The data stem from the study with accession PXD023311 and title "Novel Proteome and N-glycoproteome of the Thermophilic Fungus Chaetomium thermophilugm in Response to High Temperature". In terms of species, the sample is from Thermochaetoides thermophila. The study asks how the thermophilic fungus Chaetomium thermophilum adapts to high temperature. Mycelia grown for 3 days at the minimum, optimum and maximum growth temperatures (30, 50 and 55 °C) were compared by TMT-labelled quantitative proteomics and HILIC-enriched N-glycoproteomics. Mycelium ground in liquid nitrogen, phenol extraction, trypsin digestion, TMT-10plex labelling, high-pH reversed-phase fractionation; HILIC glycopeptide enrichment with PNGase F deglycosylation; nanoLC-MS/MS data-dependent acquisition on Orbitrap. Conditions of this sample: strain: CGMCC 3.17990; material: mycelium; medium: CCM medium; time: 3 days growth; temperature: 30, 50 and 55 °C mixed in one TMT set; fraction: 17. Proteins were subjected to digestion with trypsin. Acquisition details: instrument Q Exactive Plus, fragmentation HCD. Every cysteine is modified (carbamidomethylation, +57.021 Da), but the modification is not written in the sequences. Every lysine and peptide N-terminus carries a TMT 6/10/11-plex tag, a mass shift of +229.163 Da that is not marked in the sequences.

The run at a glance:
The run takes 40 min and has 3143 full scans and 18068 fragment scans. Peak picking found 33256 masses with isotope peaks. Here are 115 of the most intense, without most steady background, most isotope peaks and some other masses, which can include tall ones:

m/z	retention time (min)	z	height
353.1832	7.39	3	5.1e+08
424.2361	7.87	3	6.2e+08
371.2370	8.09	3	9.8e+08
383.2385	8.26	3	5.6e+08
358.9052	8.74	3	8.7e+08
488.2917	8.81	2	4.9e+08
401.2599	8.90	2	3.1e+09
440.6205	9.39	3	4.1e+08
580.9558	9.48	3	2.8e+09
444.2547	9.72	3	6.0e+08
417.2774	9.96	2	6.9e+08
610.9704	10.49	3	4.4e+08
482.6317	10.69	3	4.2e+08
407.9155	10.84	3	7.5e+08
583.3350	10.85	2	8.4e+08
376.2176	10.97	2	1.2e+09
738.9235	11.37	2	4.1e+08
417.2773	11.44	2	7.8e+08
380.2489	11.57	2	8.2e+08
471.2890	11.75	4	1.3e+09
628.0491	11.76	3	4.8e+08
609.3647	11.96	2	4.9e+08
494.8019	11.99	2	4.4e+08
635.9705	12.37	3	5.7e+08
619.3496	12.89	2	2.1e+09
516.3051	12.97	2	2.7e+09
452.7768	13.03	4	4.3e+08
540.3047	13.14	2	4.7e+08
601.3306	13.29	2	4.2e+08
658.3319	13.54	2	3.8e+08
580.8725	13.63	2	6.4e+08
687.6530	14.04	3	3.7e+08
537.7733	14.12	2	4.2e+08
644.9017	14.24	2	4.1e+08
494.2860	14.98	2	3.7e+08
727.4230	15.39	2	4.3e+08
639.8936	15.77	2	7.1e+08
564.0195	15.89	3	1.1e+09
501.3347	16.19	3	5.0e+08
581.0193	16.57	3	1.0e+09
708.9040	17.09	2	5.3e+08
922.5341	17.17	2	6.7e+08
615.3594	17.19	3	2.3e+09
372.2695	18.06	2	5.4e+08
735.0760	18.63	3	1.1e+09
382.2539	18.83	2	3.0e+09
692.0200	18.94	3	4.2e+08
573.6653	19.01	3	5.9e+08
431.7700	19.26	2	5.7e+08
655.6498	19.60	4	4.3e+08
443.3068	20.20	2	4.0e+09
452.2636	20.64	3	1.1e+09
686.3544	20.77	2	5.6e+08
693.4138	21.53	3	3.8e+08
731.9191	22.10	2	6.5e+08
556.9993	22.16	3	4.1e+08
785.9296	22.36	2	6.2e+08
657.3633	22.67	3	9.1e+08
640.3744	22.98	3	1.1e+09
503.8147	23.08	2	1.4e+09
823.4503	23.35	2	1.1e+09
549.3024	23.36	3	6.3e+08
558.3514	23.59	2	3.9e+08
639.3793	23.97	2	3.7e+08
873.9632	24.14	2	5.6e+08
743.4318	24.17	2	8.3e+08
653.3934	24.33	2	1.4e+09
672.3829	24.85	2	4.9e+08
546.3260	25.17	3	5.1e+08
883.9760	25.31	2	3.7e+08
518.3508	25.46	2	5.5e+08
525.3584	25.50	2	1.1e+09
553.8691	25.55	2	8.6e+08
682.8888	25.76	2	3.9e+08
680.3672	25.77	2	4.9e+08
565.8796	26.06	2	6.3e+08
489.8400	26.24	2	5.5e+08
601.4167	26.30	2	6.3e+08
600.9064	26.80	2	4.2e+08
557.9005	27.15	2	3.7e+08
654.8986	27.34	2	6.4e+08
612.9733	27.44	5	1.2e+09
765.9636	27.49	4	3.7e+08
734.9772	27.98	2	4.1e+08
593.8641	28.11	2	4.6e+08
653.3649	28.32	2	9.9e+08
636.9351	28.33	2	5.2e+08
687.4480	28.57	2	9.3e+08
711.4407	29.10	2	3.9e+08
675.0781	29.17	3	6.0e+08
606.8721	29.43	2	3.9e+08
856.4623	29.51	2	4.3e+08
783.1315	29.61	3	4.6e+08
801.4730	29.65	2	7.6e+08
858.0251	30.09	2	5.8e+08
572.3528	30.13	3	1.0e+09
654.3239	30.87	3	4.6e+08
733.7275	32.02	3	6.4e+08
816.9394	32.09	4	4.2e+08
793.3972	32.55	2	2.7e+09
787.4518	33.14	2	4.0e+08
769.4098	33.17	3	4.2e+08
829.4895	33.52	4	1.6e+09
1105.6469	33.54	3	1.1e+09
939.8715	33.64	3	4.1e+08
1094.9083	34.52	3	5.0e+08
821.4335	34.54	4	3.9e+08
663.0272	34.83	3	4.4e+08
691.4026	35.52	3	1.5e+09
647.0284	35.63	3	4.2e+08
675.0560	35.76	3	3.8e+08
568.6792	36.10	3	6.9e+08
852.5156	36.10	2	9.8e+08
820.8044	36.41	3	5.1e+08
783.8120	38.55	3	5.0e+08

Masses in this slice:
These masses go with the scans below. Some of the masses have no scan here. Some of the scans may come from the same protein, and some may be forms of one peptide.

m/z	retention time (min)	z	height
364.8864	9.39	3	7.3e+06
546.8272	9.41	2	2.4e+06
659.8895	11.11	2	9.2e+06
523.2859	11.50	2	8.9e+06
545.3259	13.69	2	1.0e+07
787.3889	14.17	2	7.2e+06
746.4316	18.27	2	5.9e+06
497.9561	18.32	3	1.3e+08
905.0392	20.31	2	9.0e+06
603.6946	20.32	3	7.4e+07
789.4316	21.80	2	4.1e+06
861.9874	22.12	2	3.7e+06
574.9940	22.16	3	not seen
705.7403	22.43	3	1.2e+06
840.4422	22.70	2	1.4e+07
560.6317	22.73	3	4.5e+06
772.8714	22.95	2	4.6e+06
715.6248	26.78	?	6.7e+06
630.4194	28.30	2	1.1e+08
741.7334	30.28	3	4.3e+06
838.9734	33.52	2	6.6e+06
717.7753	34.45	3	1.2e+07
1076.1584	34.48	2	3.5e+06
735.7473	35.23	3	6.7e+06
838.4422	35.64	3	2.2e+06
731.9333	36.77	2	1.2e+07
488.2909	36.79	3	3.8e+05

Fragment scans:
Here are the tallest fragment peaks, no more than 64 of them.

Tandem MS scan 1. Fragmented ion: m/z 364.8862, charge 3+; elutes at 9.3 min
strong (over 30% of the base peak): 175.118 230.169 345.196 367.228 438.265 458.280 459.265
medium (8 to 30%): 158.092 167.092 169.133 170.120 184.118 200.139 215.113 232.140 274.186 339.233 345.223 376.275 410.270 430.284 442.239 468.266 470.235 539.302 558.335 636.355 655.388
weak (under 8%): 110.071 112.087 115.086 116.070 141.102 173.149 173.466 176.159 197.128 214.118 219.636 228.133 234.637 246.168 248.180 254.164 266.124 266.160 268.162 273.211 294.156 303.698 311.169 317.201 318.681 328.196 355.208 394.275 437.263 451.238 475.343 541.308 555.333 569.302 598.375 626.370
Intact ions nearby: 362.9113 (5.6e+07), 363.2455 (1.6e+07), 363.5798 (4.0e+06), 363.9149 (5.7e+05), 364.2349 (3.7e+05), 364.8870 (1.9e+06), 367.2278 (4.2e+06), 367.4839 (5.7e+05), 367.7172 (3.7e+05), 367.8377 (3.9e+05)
Marked peaks: 175.118 = y1 +R; 232.140 = y2 +G; 345.223 = y3 +L; 459.265 = y4 +N; 558.335 = y5 +V; 655.388 = y6 +P; 328.196 = y6++; 367.228 = b1 +H; 184.118 = b1++; 438.265 = b2 +A; 219.636 = b2++; 268.162 = b3++ +P; 158.092 = y1-NH3; 215.113 = y2-NH3; 442.239 = y4-NH3; 541.308 = y5-NH3; 339.233 = a1; 410.270 = a2; 169.133 = int. PV-CO; 197.128 = int. PV; 200.139 = int. NL-CO; 214.118 = int. VN; 228.133 = int. NL; 311.169 = int. PVN; 110.071 = Imm-H; 112.087 = Imm-R-NH3; 230.169 = whole tag
Candidate: HAPVNLGR
Certainty: firm, 99%
Next best: none found
Source protein: Putative clathrin binding protein (CTHT_0060800, G0SF49, Chaetomium thermophilum)

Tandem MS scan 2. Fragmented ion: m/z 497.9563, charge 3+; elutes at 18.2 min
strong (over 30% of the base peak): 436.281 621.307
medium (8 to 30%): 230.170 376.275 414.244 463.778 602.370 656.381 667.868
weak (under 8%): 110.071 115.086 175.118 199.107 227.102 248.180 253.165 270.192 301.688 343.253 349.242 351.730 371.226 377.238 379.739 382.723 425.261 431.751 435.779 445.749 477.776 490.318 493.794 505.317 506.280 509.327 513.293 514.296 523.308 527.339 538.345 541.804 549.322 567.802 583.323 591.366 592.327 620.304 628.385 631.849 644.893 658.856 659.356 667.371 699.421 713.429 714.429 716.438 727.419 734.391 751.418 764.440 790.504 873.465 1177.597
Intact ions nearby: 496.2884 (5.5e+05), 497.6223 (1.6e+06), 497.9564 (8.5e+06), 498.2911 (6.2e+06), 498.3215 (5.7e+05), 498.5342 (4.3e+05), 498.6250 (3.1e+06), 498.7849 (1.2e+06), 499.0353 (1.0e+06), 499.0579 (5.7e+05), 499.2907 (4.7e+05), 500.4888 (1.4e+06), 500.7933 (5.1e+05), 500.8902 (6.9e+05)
Marked peaks: 376.275 = y1 +K; 505.317 = y2 +E; 253.165 = y2++; 602.370 = y3 +P; 301.688 = y3++; 379.739 = y4++ +R; 436.281 = y5++ +L; 493.794 = y6++ +D; 377.238 = b1 +F; 506.280 = b2 +E; 621.307 = b3 +D; 734.391 = b4 +L; 445.749 = b5++ +R; 371.226 = y4-NH3++; 873.465 = b5-NH3; 349.242 = a1; 199.107 = int. PE-CO; 227.102 = int. PE; 270.192 = int. LR; 230.170 = whole tag
Candidate: FEDLRPEK
Certainty: firm, 99%
Next best: none found
Source protein: T-complex protein 1 subunit epsilon (CTHT_0044220, G0S918, Chaetomium thermophilum)

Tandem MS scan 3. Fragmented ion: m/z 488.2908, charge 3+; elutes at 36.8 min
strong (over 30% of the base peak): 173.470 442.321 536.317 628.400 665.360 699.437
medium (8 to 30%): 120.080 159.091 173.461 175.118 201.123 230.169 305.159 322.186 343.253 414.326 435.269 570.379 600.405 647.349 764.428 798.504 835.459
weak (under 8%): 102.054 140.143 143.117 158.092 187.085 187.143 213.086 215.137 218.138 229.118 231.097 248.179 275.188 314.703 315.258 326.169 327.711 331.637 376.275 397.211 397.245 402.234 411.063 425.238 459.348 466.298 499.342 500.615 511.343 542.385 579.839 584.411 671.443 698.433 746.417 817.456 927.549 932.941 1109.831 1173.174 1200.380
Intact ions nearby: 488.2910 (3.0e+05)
Marked peaks: 175.118 = y1 +R; 322.186 = y2 +F; 435.269 = y3 +I; 218.138 = y3++; 536.317 = y4 +T; 665.360 = y5 +E; 764.428 = y6 +V; 835.459 = y7 +A; 343.253 = b1 +L; 442.321 = b2 +V; 628.400 = b3 +W; 699.437 = b4 +A; 798.504 = b5 +V; 927.549 = b6 +E; 158.092 = y1-NH3; 305.159 = y2-NH3; 647.349 = y5-H2O; 746.417 = y6-H2O; 817.456 = y7-H2O; 315.258 = a1; 414.326 = a2; 600.405 = a3; 671.443 = a4; 187.143 = int. TI-CO; 201.123 = int. VE-CO; 213.086 = int. ET-H2O; 215.137 = int. TI; 229.118 = int. VE; 231.097 = int. ET; 102.054 = Imm-E; 120.080 = Imm-F; 159.091 = Imm-W; 230.169 = whole tag
Candidate: LVWAVETIFR
Certainty: firm, 99%
Next best: none found
Source protein: Uncharacterized protein (CTHT_0052080, G0SDK2, Chaetomium thermophilum)

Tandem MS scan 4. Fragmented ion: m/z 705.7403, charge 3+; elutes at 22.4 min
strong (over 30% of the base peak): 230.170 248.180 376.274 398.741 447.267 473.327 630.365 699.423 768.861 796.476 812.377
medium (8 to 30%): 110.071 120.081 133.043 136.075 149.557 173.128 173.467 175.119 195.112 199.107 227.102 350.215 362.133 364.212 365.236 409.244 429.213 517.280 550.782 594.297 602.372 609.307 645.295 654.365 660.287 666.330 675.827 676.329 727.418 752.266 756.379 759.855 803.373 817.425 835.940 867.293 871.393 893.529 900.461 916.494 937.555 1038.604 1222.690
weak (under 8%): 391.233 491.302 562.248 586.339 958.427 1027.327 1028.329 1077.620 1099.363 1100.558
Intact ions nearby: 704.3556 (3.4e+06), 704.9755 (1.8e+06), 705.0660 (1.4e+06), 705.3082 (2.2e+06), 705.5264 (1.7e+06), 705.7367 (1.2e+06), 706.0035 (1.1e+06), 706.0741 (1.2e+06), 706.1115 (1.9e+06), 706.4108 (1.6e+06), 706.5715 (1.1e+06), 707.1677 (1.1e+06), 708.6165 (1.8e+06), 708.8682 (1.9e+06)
Marked peaks: 376.274 = y1 +K; 473.327 = y2 +P; 602.372 = y3 +E; 699.423 = y4 +P; 350.215 = y4++; 796.476 = y5 +P; 398.741 = y5++; 893.529 = y6 +P; 447.267 = y6++; 1077.620 = y8 +PS; 586.339 = y15+++; 517.280 = b3 +EGT; 630.365 = b4 +L; 727.418 = b5 +P; 937.555 = b7 +PL; 1038.604 = b8 +T; 1222.690 = b10 +PS; 195.112 = int. PP; 199.107 = int. TP; 227.102 = int. PE; 409.244 = int. TLPP; 230.170 = whole tag
Candidate: EGTLPPLTPSPPPEPK
Certainty: firm, 99%
Next best: none found
Source protein: Uncharacterized protein (CTHT_0052080, G0SDK2, Chaetomium thermophilum)

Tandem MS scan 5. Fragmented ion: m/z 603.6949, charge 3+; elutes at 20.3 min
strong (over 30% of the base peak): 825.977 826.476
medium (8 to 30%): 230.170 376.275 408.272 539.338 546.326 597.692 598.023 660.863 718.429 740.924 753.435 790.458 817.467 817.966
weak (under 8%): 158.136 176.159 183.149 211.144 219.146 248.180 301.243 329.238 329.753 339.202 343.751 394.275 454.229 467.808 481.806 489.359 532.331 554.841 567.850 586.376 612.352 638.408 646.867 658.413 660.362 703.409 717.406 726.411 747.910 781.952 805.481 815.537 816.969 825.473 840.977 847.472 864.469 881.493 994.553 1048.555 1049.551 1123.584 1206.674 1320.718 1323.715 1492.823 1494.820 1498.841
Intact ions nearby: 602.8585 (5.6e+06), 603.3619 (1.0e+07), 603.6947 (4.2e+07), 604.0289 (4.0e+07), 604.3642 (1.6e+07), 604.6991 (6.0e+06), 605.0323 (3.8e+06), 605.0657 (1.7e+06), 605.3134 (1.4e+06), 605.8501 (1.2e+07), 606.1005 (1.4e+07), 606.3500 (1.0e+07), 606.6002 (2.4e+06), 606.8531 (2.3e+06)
Marked peaks: 376.275 = y1 +K; 489.359 = y2 +L; 718.429 = y4 +DN; 847.472 = y5 +E; 1123.584 = y7 +EF; 740.924 = y8++ +K; 329.238 = b1 +V; 343.751 = b2++ +K; 815.537 = b3 +E; 408.272 = b3++; 481.806 = b4++ +F; 546.326 = b5++ +E; 1206.674 = b6 +D; 1320.718 = b7 +N; 660.863 = b7++; 717.406 = b8++ +L; 586.376 = y3-NH3; 301.243 = a1; 597.692 = precursor-H2O+++; 598.023 = precursor-NH3+++; 230.170 = whole tag
Candidate: VKEFEDNLK
Certainty: firm, 99%
Next best: none found
Source protein: Dienelactone hydrolase domain-containing protein (CTHT_0013300, G0S1E4, Chaetomium thermophilum)

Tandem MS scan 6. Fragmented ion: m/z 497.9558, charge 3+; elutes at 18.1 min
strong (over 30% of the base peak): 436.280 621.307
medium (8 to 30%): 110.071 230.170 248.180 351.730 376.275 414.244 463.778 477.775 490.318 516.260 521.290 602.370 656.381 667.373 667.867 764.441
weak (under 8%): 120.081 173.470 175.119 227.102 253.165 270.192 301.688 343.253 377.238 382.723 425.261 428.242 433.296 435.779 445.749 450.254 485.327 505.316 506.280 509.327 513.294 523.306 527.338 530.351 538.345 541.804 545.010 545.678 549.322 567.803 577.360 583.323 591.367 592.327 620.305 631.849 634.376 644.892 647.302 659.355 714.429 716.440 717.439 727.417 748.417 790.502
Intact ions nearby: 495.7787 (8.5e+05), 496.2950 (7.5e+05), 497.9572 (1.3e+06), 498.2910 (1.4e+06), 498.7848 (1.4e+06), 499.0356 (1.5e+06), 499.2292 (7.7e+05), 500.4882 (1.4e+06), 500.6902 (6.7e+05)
Same precursor as scan 2 and at about the same time. The peaks in common include that scan's b3, b5++, y1, y2, y2++, y3, y3++ and y5++.
Marked peaks: 376.275 = y1 +K; 505.316 = y2 +E; 253.165 = y2++; 602.370 = y3 +P; 301.688 = y3++; 436.280 = y5++ +LR; 377.238 = b1 +F; 506.280 = b2 +E; 621.307 = b3 +D; 445.749 = b5++ +LR; 227.102 = int. PE; 270.192 = int. LR; 120.081 = Imm-F; 230.170 = whole tag
Candidate: FEDLRPEK
Certainty: firm, 99%
Next best: none found
Source protein: T-complex protein 1 subunit epsilon (CTHT_0044220, G0S918, Chaetomium thermophilum)

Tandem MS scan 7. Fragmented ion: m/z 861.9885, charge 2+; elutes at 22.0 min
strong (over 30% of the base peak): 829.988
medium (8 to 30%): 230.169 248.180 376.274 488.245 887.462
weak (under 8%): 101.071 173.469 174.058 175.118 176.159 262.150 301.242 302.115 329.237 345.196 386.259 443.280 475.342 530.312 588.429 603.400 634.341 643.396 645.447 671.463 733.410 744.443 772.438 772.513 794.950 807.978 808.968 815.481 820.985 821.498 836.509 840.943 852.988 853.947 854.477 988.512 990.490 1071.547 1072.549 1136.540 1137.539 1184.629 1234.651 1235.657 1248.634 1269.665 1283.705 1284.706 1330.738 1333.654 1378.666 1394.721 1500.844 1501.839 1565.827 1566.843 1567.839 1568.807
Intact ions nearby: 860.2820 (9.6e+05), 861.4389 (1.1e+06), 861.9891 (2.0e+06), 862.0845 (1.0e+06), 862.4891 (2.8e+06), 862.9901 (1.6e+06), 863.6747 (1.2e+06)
Marked peaks: 376.274 = y1 +K; 475.342 = y2 +V; 588.429 = y3 +L; 836.509 = y5 +TM(ox); 329.237 = b1 +V; 386.259 = b2 +G; 443.280 = b3 +G; 530.312 = b4 +S; 643.396 = b5 +L; 772.438 = b6 +E; 887.462 = b7 +D; 988.512 = b8 +T; 1248.634 = b10 +M(ox)L; 671.463 = y4-CH4SO; 772.513 = y5-CH4SO; 1330.738 = y11-CH4SO; 1071.547 = b9-CH4SO; 1184.629 = b10-CH4SO; 1283.705 = b11-CH4SO; 301.242 = a1; 744.443 = a6; 829.988 = precursor-CH4SO++; 852.988 = precursor-H2O++; 230.169 = whole tag; 1284.706 = b11-CH4SO iso1
Candidate: VGGSLEDTM(ox)LVK
Certainty: firm, 99%
Next best: none found
Source protein: T-complex protein 1 subunit epsilon (CTHT_0044220, G0S918, Chaetomium thermophilum)
Further peaks fit a co-eluting peptide: TMTAVSLSVDPESR, 2+, precursor 861.45. Ions: 175.118 = y1; 262.150 = y2; 488.245 = y4; 634.341 = b4; 733.410 = b5; 1234.651 = b10

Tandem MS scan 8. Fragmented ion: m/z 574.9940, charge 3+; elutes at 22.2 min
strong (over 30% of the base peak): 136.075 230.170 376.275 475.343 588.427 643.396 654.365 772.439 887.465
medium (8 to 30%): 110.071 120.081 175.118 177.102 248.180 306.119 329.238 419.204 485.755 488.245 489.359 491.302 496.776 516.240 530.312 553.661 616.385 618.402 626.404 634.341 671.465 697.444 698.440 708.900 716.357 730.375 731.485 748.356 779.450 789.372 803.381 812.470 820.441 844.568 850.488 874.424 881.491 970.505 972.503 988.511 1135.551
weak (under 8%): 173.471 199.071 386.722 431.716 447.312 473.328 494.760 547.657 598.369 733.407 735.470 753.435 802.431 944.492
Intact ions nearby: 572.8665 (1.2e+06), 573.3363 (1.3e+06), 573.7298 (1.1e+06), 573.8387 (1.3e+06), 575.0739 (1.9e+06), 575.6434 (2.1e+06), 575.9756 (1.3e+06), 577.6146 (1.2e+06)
The same neutral mass as scan 7, in a different charge state and at about the same time. The peaks in common include that scan's b4, b5, b6, b7, b8, y1, y2 and y3.
Marked peaks: 376.275 = y1 +K; 475.343 = y2 +V; 588.427 = y3 +L; 329.238 = b1 +V; 530.312 = b4 +GGS; 643.396 = b5 +L; 772.439 = b6 +E; 887.465 = b7 +D; 988.511 = b8 +T; 1135.551 = b9 +M(ox); 671.465 = y4-CH4SO; 970.505 = b8-H2O; 553.661 = precursor-CH4SO+++; 230.170 = whole tag
Candidate: VGGSLEDTM(ox)LVK
Certainty: firm, 99%
Next best: none found
Source protein: T-complex protein 1 subunit epsilon (CTHT_0044220, G0S918, Chaetomium thermophilum)
Further peaks fit a co-eluting peptide: TMTAVSLSVDPESR, 3+, precursor 574.63. Ions: 175.118 = y1; 488.245 = y4; 634.341 = b4; 733.407 = b5; 789.372 = y7; 820.441 = b6

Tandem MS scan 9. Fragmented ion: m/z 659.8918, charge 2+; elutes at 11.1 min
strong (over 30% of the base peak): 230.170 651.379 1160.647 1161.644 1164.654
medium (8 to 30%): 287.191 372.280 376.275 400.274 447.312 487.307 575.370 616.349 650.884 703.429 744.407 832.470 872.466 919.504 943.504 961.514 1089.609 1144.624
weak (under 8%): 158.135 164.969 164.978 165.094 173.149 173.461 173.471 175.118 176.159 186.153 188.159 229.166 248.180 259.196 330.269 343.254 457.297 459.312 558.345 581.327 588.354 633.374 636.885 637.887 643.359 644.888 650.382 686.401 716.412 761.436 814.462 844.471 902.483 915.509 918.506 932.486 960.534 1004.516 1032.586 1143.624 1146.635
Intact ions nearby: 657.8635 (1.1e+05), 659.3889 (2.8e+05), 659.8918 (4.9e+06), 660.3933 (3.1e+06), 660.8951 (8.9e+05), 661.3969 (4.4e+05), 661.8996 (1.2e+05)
Marked peaks: 376.275 = y1 +K; 447.312 = y2 +A; 575.370 = y3 +Q; 703.429 = y4 +Q; 832.470 = y5 +E; 919.504 = y6 +S; 1032.586 = y7 +L; 287.191 = b1 +G; 400.274 = b2 +L; 487.307 = b3 +S; 616.349 = b4 +E; 744.407 = b5 +Q; 872.466 = b6 +Q; 943.504 = b7 +A; 558.345 = y3-NH3; 686.401 = y4-NH3; 814.462 = y5-H2O; 902.483 = y6-NH3; 259.196 = a1; 372.280 = a2; 459.312 = a3; 588.354 = a4; 716.412 = a5; 844.471 = a6; 915.509 = a7; 650.884 = precursor-H2O++; 651.379 = precursor-NH3++; 230.170 = whole tag
Candidate: GLSEQQAK
Certainty: firm, 99%
Next best: none found
Source protein: Malic enzyme-like protein (CTHT_0062150, G0SE23, Chaetomium thermophilum)

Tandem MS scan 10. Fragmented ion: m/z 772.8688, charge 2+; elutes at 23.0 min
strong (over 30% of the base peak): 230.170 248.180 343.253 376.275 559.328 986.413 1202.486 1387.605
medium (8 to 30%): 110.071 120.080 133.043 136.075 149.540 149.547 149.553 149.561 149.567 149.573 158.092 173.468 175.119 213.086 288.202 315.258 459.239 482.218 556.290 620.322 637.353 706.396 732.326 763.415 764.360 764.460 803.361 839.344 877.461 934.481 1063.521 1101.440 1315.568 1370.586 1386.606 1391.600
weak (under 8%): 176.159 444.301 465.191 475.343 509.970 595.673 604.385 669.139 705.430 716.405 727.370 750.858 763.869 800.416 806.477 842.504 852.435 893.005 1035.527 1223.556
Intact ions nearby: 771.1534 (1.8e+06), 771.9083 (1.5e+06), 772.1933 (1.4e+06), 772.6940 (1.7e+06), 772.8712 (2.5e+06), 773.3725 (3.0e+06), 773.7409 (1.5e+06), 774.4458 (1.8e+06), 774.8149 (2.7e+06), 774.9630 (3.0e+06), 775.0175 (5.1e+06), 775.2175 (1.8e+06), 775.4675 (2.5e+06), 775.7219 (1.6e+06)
Marked peaks: 175.119 = y1 +R; 482.218 = y3 +CF; 839.344 = y7; 986.413 = y8 +F; 1101.440 = y9 +D; 1202.486 = y10 +T; 343.253 = b1 +I; 444.301 = b2 +T; 559.328 = b3 +D; 706.396 = b4 +F; 763.415 = b5 +G; 877.461 = b6 +N; 934.481 = b7 +G; 1063.521 = b8 +E; 1223.556 = b9 +C; 158.092 = y1-NH3; 465.191 = y3-NH3; 315.258 = a1; 1035.527 = a8; 763.869 = precursor-H2O++; 764.360 = precursor-NH3++; 120.080 = Imm-F; 133.043 = Imm-C(cam); 230.170 = whole tag
Candidate: ITDFGNGECFR
Certainty: firm, 99%
Next best: none found
Source protein: non-specific serine/threonine protein kinase (CTHT_0023200, G0S4Q9, Chaetomium thermophilum)

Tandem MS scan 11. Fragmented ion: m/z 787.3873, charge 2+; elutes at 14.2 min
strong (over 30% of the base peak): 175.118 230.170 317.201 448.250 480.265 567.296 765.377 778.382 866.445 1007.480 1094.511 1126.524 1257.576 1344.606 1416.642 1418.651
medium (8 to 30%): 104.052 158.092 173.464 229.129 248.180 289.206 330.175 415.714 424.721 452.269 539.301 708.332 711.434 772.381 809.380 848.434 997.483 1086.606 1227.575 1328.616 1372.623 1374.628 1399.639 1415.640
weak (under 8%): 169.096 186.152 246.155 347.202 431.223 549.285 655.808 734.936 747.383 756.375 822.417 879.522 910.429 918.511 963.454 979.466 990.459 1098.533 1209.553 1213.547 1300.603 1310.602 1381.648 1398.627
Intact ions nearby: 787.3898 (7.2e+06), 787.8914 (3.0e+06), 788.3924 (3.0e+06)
Marked peaks: 175.118 = y1 +R; 246.155 = y2 +A; 347.202 = y3 +T; 448.250 = y4 +T; 708.332 = y6 +ME; 809.380 = y7 +T; 910.429 = y8 +T; 1007.480 = y9 +P; 1094.511 = y10 +S; 1257.576 = y11 +Y; 317.201 = b1 +S; 480.265 = b2 +Y; 567.296 = b3 +S; 866.445 = b6 +PTT; 997.483 = b7 +M; 1126.524 = b8 +E; 1227.575 = b9 +T; 1328.616 = b10 +T; 158.092 = y1-NH3; 229.129 = y2-NH3; 330.175 = y3-NH3; 431.223 = y4-NH3; 990.459 = y9-NH3; 549.285 = b3-H2O; 747.383 = b5-H2O; 848.434 = b6-H2O; 979.466 = b7-H2O; 1209.553 = b9-H2O; 1310.602 = b10-H2O; 1381.648 = b11-H2O; 289.206 = a1; 452.269 = a2; 539.301 = a3; 1098.533 = a8; 778.382 = precursor-H2O++; 104.052 = Imm-M; 230.170 = whole tag
Candidate: SYSPTTMETTAR
Certainty: firm, 99%
Next best: none found
Source protein: Putative ubiquitin fusion degradation protein (CTHT_0001560, G0RZ35, Chaetomium thermophilum)

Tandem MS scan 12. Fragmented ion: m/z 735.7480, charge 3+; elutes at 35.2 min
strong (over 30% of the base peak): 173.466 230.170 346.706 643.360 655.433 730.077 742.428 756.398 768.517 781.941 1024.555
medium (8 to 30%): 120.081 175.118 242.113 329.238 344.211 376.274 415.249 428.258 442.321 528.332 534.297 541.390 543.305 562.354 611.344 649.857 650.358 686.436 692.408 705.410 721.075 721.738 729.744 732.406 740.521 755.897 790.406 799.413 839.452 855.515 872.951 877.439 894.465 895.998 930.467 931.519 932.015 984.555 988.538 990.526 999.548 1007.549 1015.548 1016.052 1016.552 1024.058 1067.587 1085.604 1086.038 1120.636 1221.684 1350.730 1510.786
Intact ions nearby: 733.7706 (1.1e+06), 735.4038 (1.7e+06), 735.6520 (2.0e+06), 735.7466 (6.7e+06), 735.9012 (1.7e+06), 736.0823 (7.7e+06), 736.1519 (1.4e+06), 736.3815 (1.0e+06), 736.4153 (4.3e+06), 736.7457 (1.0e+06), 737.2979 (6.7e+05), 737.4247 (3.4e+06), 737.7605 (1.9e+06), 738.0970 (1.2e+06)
Marked peaks: 175.118 = y1 +R; 692.408 = y3 +CK; 346.706 = y3++; 894.465 = y5 +SD; 1007.549 = y6 +L; 1120.636 = y7 +L; 1221.684 = y8 +T; 611.344 = y8++; 1350.730 = y9 +E; 732.406 = y10++ +L; 781.941 = y11++ +V; 839.452 = y12++ +D; 895.998 = y13++ +I; 931.519 = y14++ +A; 344.211 = b1 +N; 415.249 = b2 +A; 528.332 = b3 +I; 643.360 = b4 +D; 742.428 = b5 +V; 855.515 = b6 +L; 984.555 = b7 +E; 1085.604 = b8 +T; 1016.052 = b14++; 790.406 = y4-NH3; 877.439 = y5-NH3; 990.526 = y6-NH3; 1067.587 = b8-H2O; 729.744 = precursor-H2O+++; 730.077 = precursor-NH3+++; 230.170 = whole tag; 932.015 = y14++ iso1; 1016.552 = b14++ iso1
Candidate: NAIDVLETLLSDCKR
Certainty: firm, 99%
Next best: none found
Source protein: Uncharacterized protein (CTHT_0052080, G0SDK2, Chaetomium thermophilum)

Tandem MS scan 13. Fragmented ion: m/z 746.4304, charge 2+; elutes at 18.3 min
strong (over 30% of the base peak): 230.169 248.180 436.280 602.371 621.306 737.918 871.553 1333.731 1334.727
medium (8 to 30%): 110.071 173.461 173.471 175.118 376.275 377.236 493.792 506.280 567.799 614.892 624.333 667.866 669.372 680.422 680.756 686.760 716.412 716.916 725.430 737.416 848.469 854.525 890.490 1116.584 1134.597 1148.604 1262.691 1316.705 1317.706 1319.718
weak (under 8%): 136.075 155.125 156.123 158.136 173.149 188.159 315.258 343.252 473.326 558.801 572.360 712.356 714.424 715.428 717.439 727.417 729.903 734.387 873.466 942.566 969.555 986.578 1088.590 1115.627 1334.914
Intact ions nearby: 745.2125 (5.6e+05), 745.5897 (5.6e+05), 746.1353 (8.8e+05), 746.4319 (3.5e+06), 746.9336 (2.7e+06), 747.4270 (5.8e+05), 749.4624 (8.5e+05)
The same neutral mass as scan 6, in a different charge state and at about the same time. The peaks in common include that scan's b1, b2, b3, y1, y3 and y5++.
Marked peaks: 376.275 = y1 +K; 602.371 = y3 +PE; 871.553 = y5 +LR; 436.280 = y5++; 986.578 = y6 +D; 493.792 = y6++; 1115.627 = y7 +E; 377.236 = b1 +F; 506.280 = b2 +E; 621.306 = b3 +D; 734.387 = b4 +L; 890.490 = b5 +R; 1116.584 = b7 +PE; 558.801 = b7++; 854.525 = y5-NH3; 969.555 = y6-NH3; 873.466 = b5-NH3; 1088.590 = a7; 737.416 = precursor-H2O++; 737.918 = precursor-NH3++; 230.169 = whole tag
Candidate: FEDLRPEK
Certainty: firm, 99%
Next best: none found
Source protein: T-complex protein 1 subunit epsilon (CTHT_0044220, G0S918, Chaetomium thermophilum)

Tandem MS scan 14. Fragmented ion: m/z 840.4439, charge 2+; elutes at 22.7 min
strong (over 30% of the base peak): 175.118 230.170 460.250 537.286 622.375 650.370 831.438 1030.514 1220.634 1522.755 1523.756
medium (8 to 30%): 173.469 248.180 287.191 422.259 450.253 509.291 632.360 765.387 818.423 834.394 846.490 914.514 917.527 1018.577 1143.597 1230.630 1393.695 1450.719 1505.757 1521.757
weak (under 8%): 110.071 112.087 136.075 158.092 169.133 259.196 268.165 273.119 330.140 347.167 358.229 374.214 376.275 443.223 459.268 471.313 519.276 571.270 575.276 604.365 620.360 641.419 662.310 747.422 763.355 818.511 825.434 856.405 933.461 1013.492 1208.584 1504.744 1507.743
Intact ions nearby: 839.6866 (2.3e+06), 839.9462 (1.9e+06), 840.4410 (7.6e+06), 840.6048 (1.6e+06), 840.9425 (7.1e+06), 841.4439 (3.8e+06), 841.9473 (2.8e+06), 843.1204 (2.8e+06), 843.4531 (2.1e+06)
Marked peaks: 175.118 = y1 +R; 347.167 = y3 +GD; 460.250 = y4 +L; 575.276 = y5 +D; 662.310 = y6 +S; 763.355 = y7 +T; 834.394 = y8 +A; 933.461 = y9 +V; 1030.514 = y10 +P; 1143.597 = y11 +L; 1230.630 = y12 +S; 1393.695 = y13 +Y; 287.191 = b1 +G; 450.253 = b2 +Y; 537.286 = b3 +S; 650.370 = b4 +L; 747.422 = b5 +P; 846.490 = b6 +V; 917.527 = b7 +A; 1018.577 = b8 +T; 1220.634 = b10 +SD; 1505.757 = b13 +LGD; 158.092 = y1-NH3; 273.119 = y2-NH3; 330.140 = y3-NH3; 443.223 = y4-NH3; 1013.492 = y10-NH3; 519.276 = b3-H2O; 632.360 = b4-H2O; 259.196 = a1; 422.259 = a2; 509.291 = a3; 622.375 = a4; 831.438 = precursor-H2O++; 268.165 = int. PVA; 571.270 = int. PVATSD; 112.087 = Imm-R-NH3; 136.075 = Imm-Y; 230.170 = whole tag
Candidate: GYSLPVATSDLGDR
Certainty: firm, 99%
Next best: none found
Source protein: glucan endo-1,3-beta-D-glucosidase (CTHT_0003990, G0RZS2, Chaetomium thermophilum)

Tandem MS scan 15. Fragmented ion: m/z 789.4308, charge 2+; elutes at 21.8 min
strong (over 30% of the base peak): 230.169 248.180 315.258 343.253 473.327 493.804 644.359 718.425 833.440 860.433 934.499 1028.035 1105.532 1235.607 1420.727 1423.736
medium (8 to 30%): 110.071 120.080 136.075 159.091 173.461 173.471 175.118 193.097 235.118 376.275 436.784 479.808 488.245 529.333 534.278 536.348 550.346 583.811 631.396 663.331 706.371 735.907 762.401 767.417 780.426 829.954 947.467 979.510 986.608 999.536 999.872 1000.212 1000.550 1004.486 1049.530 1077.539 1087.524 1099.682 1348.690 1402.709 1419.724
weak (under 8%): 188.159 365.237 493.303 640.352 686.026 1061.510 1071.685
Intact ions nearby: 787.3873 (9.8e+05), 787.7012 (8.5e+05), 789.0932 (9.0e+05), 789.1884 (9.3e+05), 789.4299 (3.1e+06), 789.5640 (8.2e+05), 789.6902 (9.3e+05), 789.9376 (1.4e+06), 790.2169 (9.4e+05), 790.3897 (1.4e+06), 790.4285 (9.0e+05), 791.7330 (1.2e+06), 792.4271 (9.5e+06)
Marked peaks: 376.275 = y1 +K; 473.327 = y2 +P; 631.396 = y4 +GT; 718.425 = y5 +S; 934.499 = y7 +TD; 1049.530 = y8 +D; 1235.607 = y9 +W; 343.253 = b1 +I; 529.333 = b2 +W; 644.359 = b3 +D; 860.433 = b5 +TD; 947.467 = b6 +S; 1004.486 = b7 +G; 1105.532 = b8 +T; 1087.524 = b8-H2O; 315.258 = a1; 1077.539 = a8; 780.426 = precursor-H2O++; 159.091 = Imm-W; 230.169 = whole tag
Candidate: IWDTDSGTPK
Certainty: firm, 99%
Next best: none found
Source protein: Ribosome assembly protein 4 (CTHT_0055700, G0SC29, Chaetomium thermophilum)

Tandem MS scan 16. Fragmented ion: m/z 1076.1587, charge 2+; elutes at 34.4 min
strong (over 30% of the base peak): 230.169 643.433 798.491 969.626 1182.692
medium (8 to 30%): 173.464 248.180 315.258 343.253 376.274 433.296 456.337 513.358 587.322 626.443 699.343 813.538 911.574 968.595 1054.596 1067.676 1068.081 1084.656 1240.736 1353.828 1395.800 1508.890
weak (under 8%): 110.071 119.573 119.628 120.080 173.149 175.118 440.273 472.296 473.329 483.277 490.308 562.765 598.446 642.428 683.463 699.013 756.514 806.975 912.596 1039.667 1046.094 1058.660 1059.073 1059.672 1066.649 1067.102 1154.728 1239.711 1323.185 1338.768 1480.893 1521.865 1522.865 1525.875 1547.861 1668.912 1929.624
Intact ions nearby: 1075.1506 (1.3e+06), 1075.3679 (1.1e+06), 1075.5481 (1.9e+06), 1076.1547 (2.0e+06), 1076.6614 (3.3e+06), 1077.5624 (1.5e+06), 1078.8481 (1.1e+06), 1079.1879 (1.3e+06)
Marked peaks: 376.274 = y1 +K; 433.296 = y2 +G; 643.433 = y4 +PI; 756.514 = y5 +I; 813.538 = y6 +G; 969.626 = y8 +GV; 1084.656 = y9 +N(deam); 1240.736 = y11 +GV; 1353.828 = y12 +L; 1525.875 = y14 +GD; 343.253 = b1 +I; 456.337 = b2 +L; 513.358 = b3 +G; 626.443 = b4 +L; 683.463 = b5 +G; 798.491 = b6 +D; 911.574 = b7 +L; 968.595 = b8 +G; 1182.692 = b10 +VN(deam); 1239.711 = b11 +G; 1338.768 = b12 +V; 1395.800 = b13 +G; 1508.890 = b14 +I; 315.258 = a1; 598.446 = a4; 1480.893 = a14; 230.169 = whole tag
Candidate: ILGLGDLGVN(deam)GVGIPIGK
Certainty: firm, 99%
Next best: none found
Source protein: Malic enzyme-like protein (CTHT_0062150, G0SE23, Chaetomium thermophilum)

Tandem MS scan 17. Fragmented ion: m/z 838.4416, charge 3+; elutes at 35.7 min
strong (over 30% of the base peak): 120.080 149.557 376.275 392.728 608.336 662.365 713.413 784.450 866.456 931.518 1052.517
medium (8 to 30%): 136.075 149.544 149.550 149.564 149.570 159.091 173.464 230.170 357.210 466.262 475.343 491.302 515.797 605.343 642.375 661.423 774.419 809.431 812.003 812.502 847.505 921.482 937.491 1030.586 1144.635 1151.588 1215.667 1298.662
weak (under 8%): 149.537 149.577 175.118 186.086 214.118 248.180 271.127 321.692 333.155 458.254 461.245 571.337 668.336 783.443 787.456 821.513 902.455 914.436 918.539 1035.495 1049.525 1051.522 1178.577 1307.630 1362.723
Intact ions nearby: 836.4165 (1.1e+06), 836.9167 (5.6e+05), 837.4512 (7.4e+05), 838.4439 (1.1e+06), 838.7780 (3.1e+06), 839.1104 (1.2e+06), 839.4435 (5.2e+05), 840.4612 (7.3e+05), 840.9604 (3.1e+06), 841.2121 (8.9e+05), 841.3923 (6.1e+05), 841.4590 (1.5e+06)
Marked peaks: none made
Candidate: no reliable match

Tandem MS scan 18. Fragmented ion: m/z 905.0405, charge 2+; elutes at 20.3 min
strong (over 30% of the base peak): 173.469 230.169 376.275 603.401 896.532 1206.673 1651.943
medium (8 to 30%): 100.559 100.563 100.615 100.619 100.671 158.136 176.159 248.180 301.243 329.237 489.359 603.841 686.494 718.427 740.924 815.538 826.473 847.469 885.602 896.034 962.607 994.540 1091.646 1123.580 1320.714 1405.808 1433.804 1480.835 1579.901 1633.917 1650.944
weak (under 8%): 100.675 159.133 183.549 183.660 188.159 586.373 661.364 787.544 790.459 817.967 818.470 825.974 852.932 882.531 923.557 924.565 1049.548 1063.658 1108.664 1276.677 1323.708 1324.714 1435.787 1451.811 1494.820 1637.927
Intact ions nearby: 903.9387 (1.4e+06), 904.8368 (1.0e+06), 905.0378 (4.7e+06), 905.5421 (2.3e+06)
The same neutral mass as scan 5, at another charge and at about the same time. Shared peaks include scan 5's b6, b7, y1, y2, y4, y5, y7 and y8++.
Marked peaks: 376.275 = y1 +K; 489.359 = y2 +L; 603.401 = y3 +N; 718.427 = y4 +D; 847.469 = y5 +E; 994.540 = y6 +F; 1123.580 = y7 +E; 1480.835 = y8 +K; 740.924 = y8++; 329.237 = b1 +V; 686.494 = b2 +K; 815.538 = b3 +E; 962.607 = b4 +F; 1091.646 = b5 +E; 1206.673 = b6 +D; 603.841 = b6++; 1320.714 = b7 +N; 1433.804 = b8 +L; 586.373 = y3-NH3; 301.243 = a1; 787.544 = a3; 1063.658 = a5; 1405.808 = a8; 896.034 = precursor-H2O++; 896.532 = precursor-NH3++; 230.169 = whole tag
Candidate: VKEFEDNLK
Certainty: firm, 99%
Next best: none found
Source protein: Dienelactone hydrolase domain-containing protein (CTHT_0013300, G0S1E4, Chaetomium thermophilum)

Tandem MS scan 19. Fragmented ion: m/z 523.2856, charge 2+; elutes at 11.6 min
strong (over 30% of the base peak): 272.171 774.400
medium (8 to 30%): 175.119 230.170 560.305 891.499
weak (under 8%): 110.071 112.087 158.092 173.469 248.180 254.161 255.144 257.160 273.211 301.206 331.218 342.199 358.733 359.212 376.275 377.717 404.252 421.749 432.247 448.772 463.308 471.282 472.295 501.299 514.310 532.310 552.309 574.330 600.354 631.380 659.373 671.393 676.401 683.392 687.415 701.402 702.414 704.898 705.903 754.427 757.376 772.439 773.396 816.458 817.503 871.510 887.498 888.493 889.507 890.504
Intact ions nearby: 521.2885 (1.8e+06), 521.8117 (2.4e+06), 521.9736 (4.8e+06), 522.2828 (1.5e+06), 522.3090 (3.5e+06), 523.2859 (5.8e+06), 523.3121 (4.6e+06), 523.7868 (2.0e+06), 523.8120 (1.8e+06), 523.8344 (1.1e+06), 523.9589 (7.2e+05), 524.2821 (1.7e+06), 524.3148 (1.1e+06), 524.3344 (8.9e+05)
Marked peaks: 175.119 = y1 +R; 272.171 = y2 +P; 301.206 = b1 +A; 432.247 = b2 +M; 560.305 = b3 +Q; 659.373 = b4 +V; 774.400 = b5 +D; 158.092 = y1-NH3; 254.161 = y2-H2O; 255.144 = y2-NH3; 757.376 = b5-NH3; 273.211 = a1; 404.252 = a2; 532.310 = a3; 631.380 = a4; 112.087 = Imm-R-NH3; 230.170 = whole tag
Candidate: AMQVDPR
Certainty: fair, 80%
Next best: something unlisted - speculative, 20%
Source protein: Putative ubiquitin fusion degradation protein (CTHT_0001560, G0RZ35, Chaetomium thermophilum), if the peptide is right

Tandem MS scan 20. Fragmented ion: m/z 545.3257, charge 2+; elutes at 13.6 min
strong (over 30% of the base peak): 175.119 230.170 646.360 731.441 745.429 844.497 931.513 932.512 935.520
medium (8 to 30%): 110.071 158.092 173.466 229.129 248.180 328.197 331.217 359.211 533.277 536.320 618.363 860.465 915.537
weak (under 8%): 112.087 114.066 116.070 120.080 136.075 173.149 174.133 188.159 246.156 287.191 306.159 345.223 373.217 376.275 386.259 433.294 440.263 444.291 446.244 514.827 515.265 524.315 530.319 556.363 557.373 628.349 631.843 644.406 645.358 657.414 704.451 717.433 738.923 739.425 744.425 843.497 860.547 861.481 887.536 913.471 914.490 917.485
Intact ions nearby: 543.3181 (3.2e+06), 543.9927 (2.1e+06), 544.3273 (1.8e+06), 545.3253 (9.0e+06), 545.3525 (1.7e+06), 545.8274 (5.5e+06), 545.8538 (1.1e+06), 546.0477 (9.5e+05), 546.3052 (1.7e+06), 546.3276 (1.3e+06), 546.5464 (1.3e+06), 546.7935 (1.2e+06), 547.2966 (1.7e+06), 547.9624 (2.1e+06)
Marked peaks: 175.119 = y1 +R; 246.156 = y2 +A; 345.223 = y3 +V; 444.291 = y4 +V; 557.373 = y5 +L; 644.406 = y6 +S; 731.441 = y7 +S; 359.211 = b1 +E; 446.244 = b2 +S; 533.277 = b3 +S; 646.360 = b4 +L; 745.429 = b5 +V; 844.497 = b6 +V; 915.537 = b7 +A; 158.092 = y1-NH3; 229.129 = y2-NH3; 328.197 = y3-NH3; 515.265 = b3-H2O; 628.349 = b4-H2O; 331.217 = a1; 618.363 = a4; 717.433 = a5; 887.536 = a7; 536.320 = precursor-H2O++; 112.087 = Imm-R-NH3; 230.170 = whole tag
Candidate: ESSLVVAR
Certainty: firm, 99%
Next best: none found
Source protein: Malic enzyme-like protein (CTHT_0062150, G0SE23, Chaetomium thermophilum)

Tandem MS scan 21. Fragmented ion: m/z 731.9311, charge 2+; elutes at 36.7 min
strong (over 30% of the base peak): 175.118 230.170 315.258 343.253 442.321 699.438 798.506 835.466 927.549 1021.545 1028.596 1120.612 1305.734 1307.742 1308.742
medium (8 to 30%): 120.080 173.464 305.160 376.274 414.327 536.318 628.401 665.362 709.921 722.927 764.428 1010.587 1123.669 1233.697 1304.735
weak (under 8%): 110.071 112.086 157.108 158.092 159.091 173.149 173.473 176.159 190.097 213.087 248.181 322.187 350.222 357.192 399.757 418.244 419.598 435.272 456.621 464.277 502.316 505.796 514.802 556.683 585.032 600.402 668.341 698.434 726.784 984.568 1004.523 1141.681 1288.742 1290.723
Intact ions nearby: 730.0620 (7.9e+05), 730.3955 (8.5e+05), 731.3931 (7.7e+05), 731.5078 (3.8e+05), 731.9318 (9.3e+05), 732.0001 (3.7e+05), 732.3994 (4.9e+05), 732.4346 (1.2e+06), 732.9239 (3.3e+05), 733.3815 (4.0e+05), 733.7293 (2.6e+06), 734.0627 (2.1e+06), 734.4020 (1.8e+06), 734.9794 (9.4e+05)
The same neutral mass as scan 3, at another charge and at about the same time. The peaks in common include scan 3's b6, y1, y2, y3, y4, y5, y6 and y7.
Marked peaks: 175.118 = y1 +R; 322.187 = y2 +F; 435.272 = y3 +I; 536.318 = y4 +T; 665.362 = y5 +E; 764.428 = y6 +V; 835.466 = y7 +A; 1021.545 = y8 +W; 1120.612 = y9 +V; 343.253 = b1 +L; 442.321 = b2 +V; 628.401 = b3 +W; 699.438 = b4 +A; 798.506 = b5 +V; 927.549 = b6 +E; 1028.596 = b7 +T; 1141.681 = b8 +I; 1288.742 = b9 +F; 157.108 = y1-H2O; 158.092 = y1-NH3; 305.160 = y2-NH3; 1004.523 = y8-NH3; 1010.587 = b7-H2O; 1123.669 = b8-H2O; 315.258 = a1; 414.327 = a2; 600.402 = a3; 722.927 = precursor-H2O++; 357.192 = int. VWA; 112.086 = Imm-R-NH3; 120.080 = Imm-F; 159.091 = Imm-W; 230.170 = whole tag
Candidate: LVWAVETIFR
Certainty: firm, 99%
Next best: none found
Source protein: Uncharacterized protein (CTHT_0052080, G0SDK2, Chaetomium thermophilum)

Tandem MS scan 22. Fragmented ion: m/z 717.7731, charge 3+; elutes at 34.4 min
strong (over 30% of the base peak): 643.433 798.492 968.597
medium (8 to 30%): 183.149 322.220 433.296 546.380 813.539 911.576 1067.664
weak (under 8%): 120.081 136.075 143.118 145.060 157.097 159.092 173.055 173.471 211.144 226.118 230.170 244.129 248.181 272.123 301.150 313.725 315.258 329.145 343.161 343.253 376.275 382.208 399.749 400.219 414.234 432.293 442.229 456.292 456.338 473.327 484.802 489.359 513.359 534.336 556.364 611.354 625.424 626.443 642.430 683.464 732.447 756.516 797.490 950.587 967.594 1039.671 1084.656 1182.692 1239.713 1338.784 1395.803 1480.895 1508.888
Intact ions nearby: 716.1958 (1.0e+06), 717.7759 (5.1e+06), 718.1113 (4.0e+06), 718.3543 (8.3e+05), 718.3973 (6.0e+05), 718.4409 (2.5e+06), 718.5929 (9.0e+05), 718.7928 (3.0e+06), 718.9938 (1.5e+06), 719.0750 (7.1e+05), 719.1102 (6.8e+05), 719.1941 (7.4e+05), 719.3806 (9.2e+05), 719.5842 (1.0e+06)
The same neutral mass as scan 16, at another charge and at about the same time. Recurring here: that scan's b13, b14, y1, y2, y4, y5, y6 and y9.
Marked peaks: 376.275 = y1 +K; 433.296 = y2 +G; 546.380 = y3 +I; 643.433 = y4 +P; 322.220 = y4++; 756.516 = y5 +I; 813.539 = y6 +G; 1084.656 = y9 +N(deam)GV; 343.253 = b1 +I; 456.338 = b2 +L; 513.359 = b3 +G; 626.443 = b4 +L; 683.464 = b5 +G; 798.492 = b6 +D; 911.576 = b7 +L; 968.597 = b8 +G; 1067.664 = b9 +V; 1182.692 = b10 +N(deam); 1239.713 = b11 +G; 1338.784 = b12 +V; 1395.803 = b13 +G; 1508.888 = b14 +I; 625.424 = y4-H2O; 950.587 = b8-H2O; 315.258 = a1; 1039.671 = a9; 1480.895 = a14; 145.060 = int. GD-CO; 157.097 = int. GV; 173.055 = int. GD; 183.149 = int. IP-CO; 211.144 = int. IP; 272.123 = int. GVN(deam); 329.145 = int. GVN(deam)G; 343.161 = int. GLGD; 230.170 = whole tag
Candidate: ILGLGDLGVN(deam)GVGIPIGK
Certainty: firm, 99%
Next best: none found
Source protein: Malic enzyme-like protein (CTHT_0062150, G0SE23, Chaetomium thermophilum)

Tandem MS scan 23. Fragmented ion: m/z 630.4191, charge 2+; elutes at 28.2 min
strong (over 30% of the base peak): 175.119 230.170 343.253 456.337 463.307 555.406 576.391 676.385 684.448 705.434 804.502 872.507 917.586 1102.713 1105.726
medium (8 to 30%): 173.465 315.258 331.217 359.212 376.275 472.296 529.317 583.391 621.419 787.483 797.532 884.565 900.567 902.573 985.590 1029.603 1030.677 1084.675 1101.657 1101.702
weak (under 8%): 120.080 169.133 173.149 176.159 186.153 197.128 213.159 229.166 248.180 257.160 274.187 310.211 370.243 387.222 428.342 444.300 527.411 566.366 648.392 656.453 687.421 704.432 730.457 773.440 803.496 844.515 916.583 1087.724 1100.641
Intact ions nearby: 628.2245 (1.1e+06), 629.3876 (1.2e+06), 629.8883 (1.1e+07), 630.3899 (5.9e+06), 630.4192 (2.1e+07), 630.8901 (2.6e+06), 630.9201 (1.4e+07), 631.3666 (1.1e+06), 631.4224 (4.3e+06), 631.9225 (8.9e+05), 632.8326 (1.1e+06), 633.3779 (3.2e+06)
Marked peaks: 376.275 = y1 +K; 463.307 = y2 +S; 576.391 = y3 +L; 705.434 = y4 +E; 804.502 = y5 +V; 917.586 = y6 +L; 343.253 = b1 +L; 456.337 = b2 +L; 555.406 = b3 +V; 684.448 = b4 +E; 797.532 = b5 +L; 884.565 = b6 +S; 687.421 = y4-H2O; 900.567 = y6-NH3; 315.258 = a1; 428.342 = a2; 527.411 = a3; 656.453 = a4; 621.419 = precursor-H2O++; 213.159 = int. LV; 230.170 = whole tag
Candidate: LLVELSK
Certainty: firm, 99%
Next best: none found
Source protein: T-complex protein 1 subunit epsilon (CTHT_0044220, G0S918, Chaetomium thermophilum)

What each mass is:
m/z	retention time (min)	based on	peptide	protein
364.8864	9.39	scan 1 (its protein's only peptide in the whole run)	HAPVNLGR	Putative clathrin binding protein (G0SF49) (rests on one peptide)
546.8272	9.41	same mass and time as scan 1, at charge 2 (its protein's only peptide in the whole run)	HAPVNLGR	Putative clathrin binding protein (G0SF49) (rests on one peptide)
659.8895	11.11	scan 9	GLSEQQAK	Malic enzyme-like protein (G0SE23)
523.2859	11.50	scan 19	AMQVDPR (uncertain)	Putative ubiquitin fusion degradation protein (G0RZ35), if the peptide is right
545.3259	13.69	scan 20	ESSLVVAR	Malic enzyme-like protein (G0SE23)
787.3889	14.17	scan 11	SYSPTTMETTAR	Putative ubiquitin fusion degradation protein (G0RZ35)
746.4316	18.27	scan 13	FEDLRPEK	T-complex protein 1 subunit epsilon (G0S918)
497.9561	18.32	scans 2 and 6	FEDLRPEK	T-complex protein 1 subunit epsilon (G0S918)
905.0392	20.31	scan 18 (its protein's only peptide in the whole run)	VKEFEDNLK	Dienelactone hydrolase domain-containing protein (G0S1E4) (rests on one peptide)
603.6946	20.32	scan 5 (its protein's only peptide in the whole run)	VKEFEDNLK	Dienelactone hydrolase domain-containing protein (G0S1E4) (rests on one peptide)
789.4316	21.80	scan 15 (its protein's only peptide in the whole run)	IWDTDSGTPK	CTHT_0055700 (rests on one peptide)
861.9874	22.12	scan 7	VGGSLEDTM(ox)LVK	T-complex protein 1 subunit epsilon (G0S918)
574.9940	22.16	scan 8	VGGSLEDTM(ox)LVK	T-complex protein 1 subunit epsilon (G0S918)
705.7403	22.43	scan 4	EGTLPPLTPSPPPEPK	Uncharacterized protein (G0SDK2)
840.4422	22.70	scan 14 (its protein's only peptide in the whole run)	GYSLPVATSDLGDR	glucan endo-1,3-beta-D-glucosidase (G0RZS2) (rests on one peptide)
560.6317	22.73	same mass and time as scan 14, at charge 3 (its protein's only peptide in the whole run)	GYSLPVATSDLGDR	glucan endo-1,3-beta-D-glucosidase (G0RZS2) (rests on one peptide)
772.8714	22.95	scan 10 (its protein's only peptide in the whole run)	ITDFGNGECFR	non-specific serine/threonine protein kinase (G0S4Q9) (rests on one peptide)
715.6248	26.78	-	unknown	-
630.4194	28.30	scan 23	LLVELSK	T-complex protein 1 subunit epsilon (G0S918)
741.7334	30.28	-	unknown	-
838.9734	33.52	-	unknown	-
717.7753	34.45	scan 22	ILGLGDLGVN(deam)GVGIPIGK	Malic enzyme-like protein (G0SE23)
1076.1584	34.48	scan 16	ILGLGDLGVN(deam)GVGIPIGK	Malic enzyme-like protein (G0SE23)
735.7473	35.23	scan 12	NAIDVLETLLSDCKR	Uncharacterized protein (G0SDK2)
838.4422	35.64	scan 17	unknown	-
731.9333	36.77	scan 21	LVWAVETIFR	Uncharacterized protein (G0SDK2)
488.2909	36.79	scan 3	LVWAVETIFR	Uncharacterized protein (G0SDK2)

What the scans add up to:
- Scans 2, 6, 7, 8, 13 and 23: 3 peptides of T-complex protein 1 subunit epsilon (CTHT_0044220, G0S918, Chaetomium thermophilum). These scans cover residues 96-102, 221-232 and 351-358 of its 551 residues.
- Scans 3, 4, 12 and 21: 3 peptides of Uncharacterized protein (CTHT_0052080, G0SDK2, Chaetomium thermophilum). These scans cover residues 155-169, 180-195 and 252-261 of its 453 residues.
- Scans 9, 16, 20 and 22: 3 peptides of Malic enzyme-like protein (CTHT_0062150, G0SE23, Chaetomium thermophilum). These scans cover residues 432-449, 596-603 and 796-803 of its 846 residues.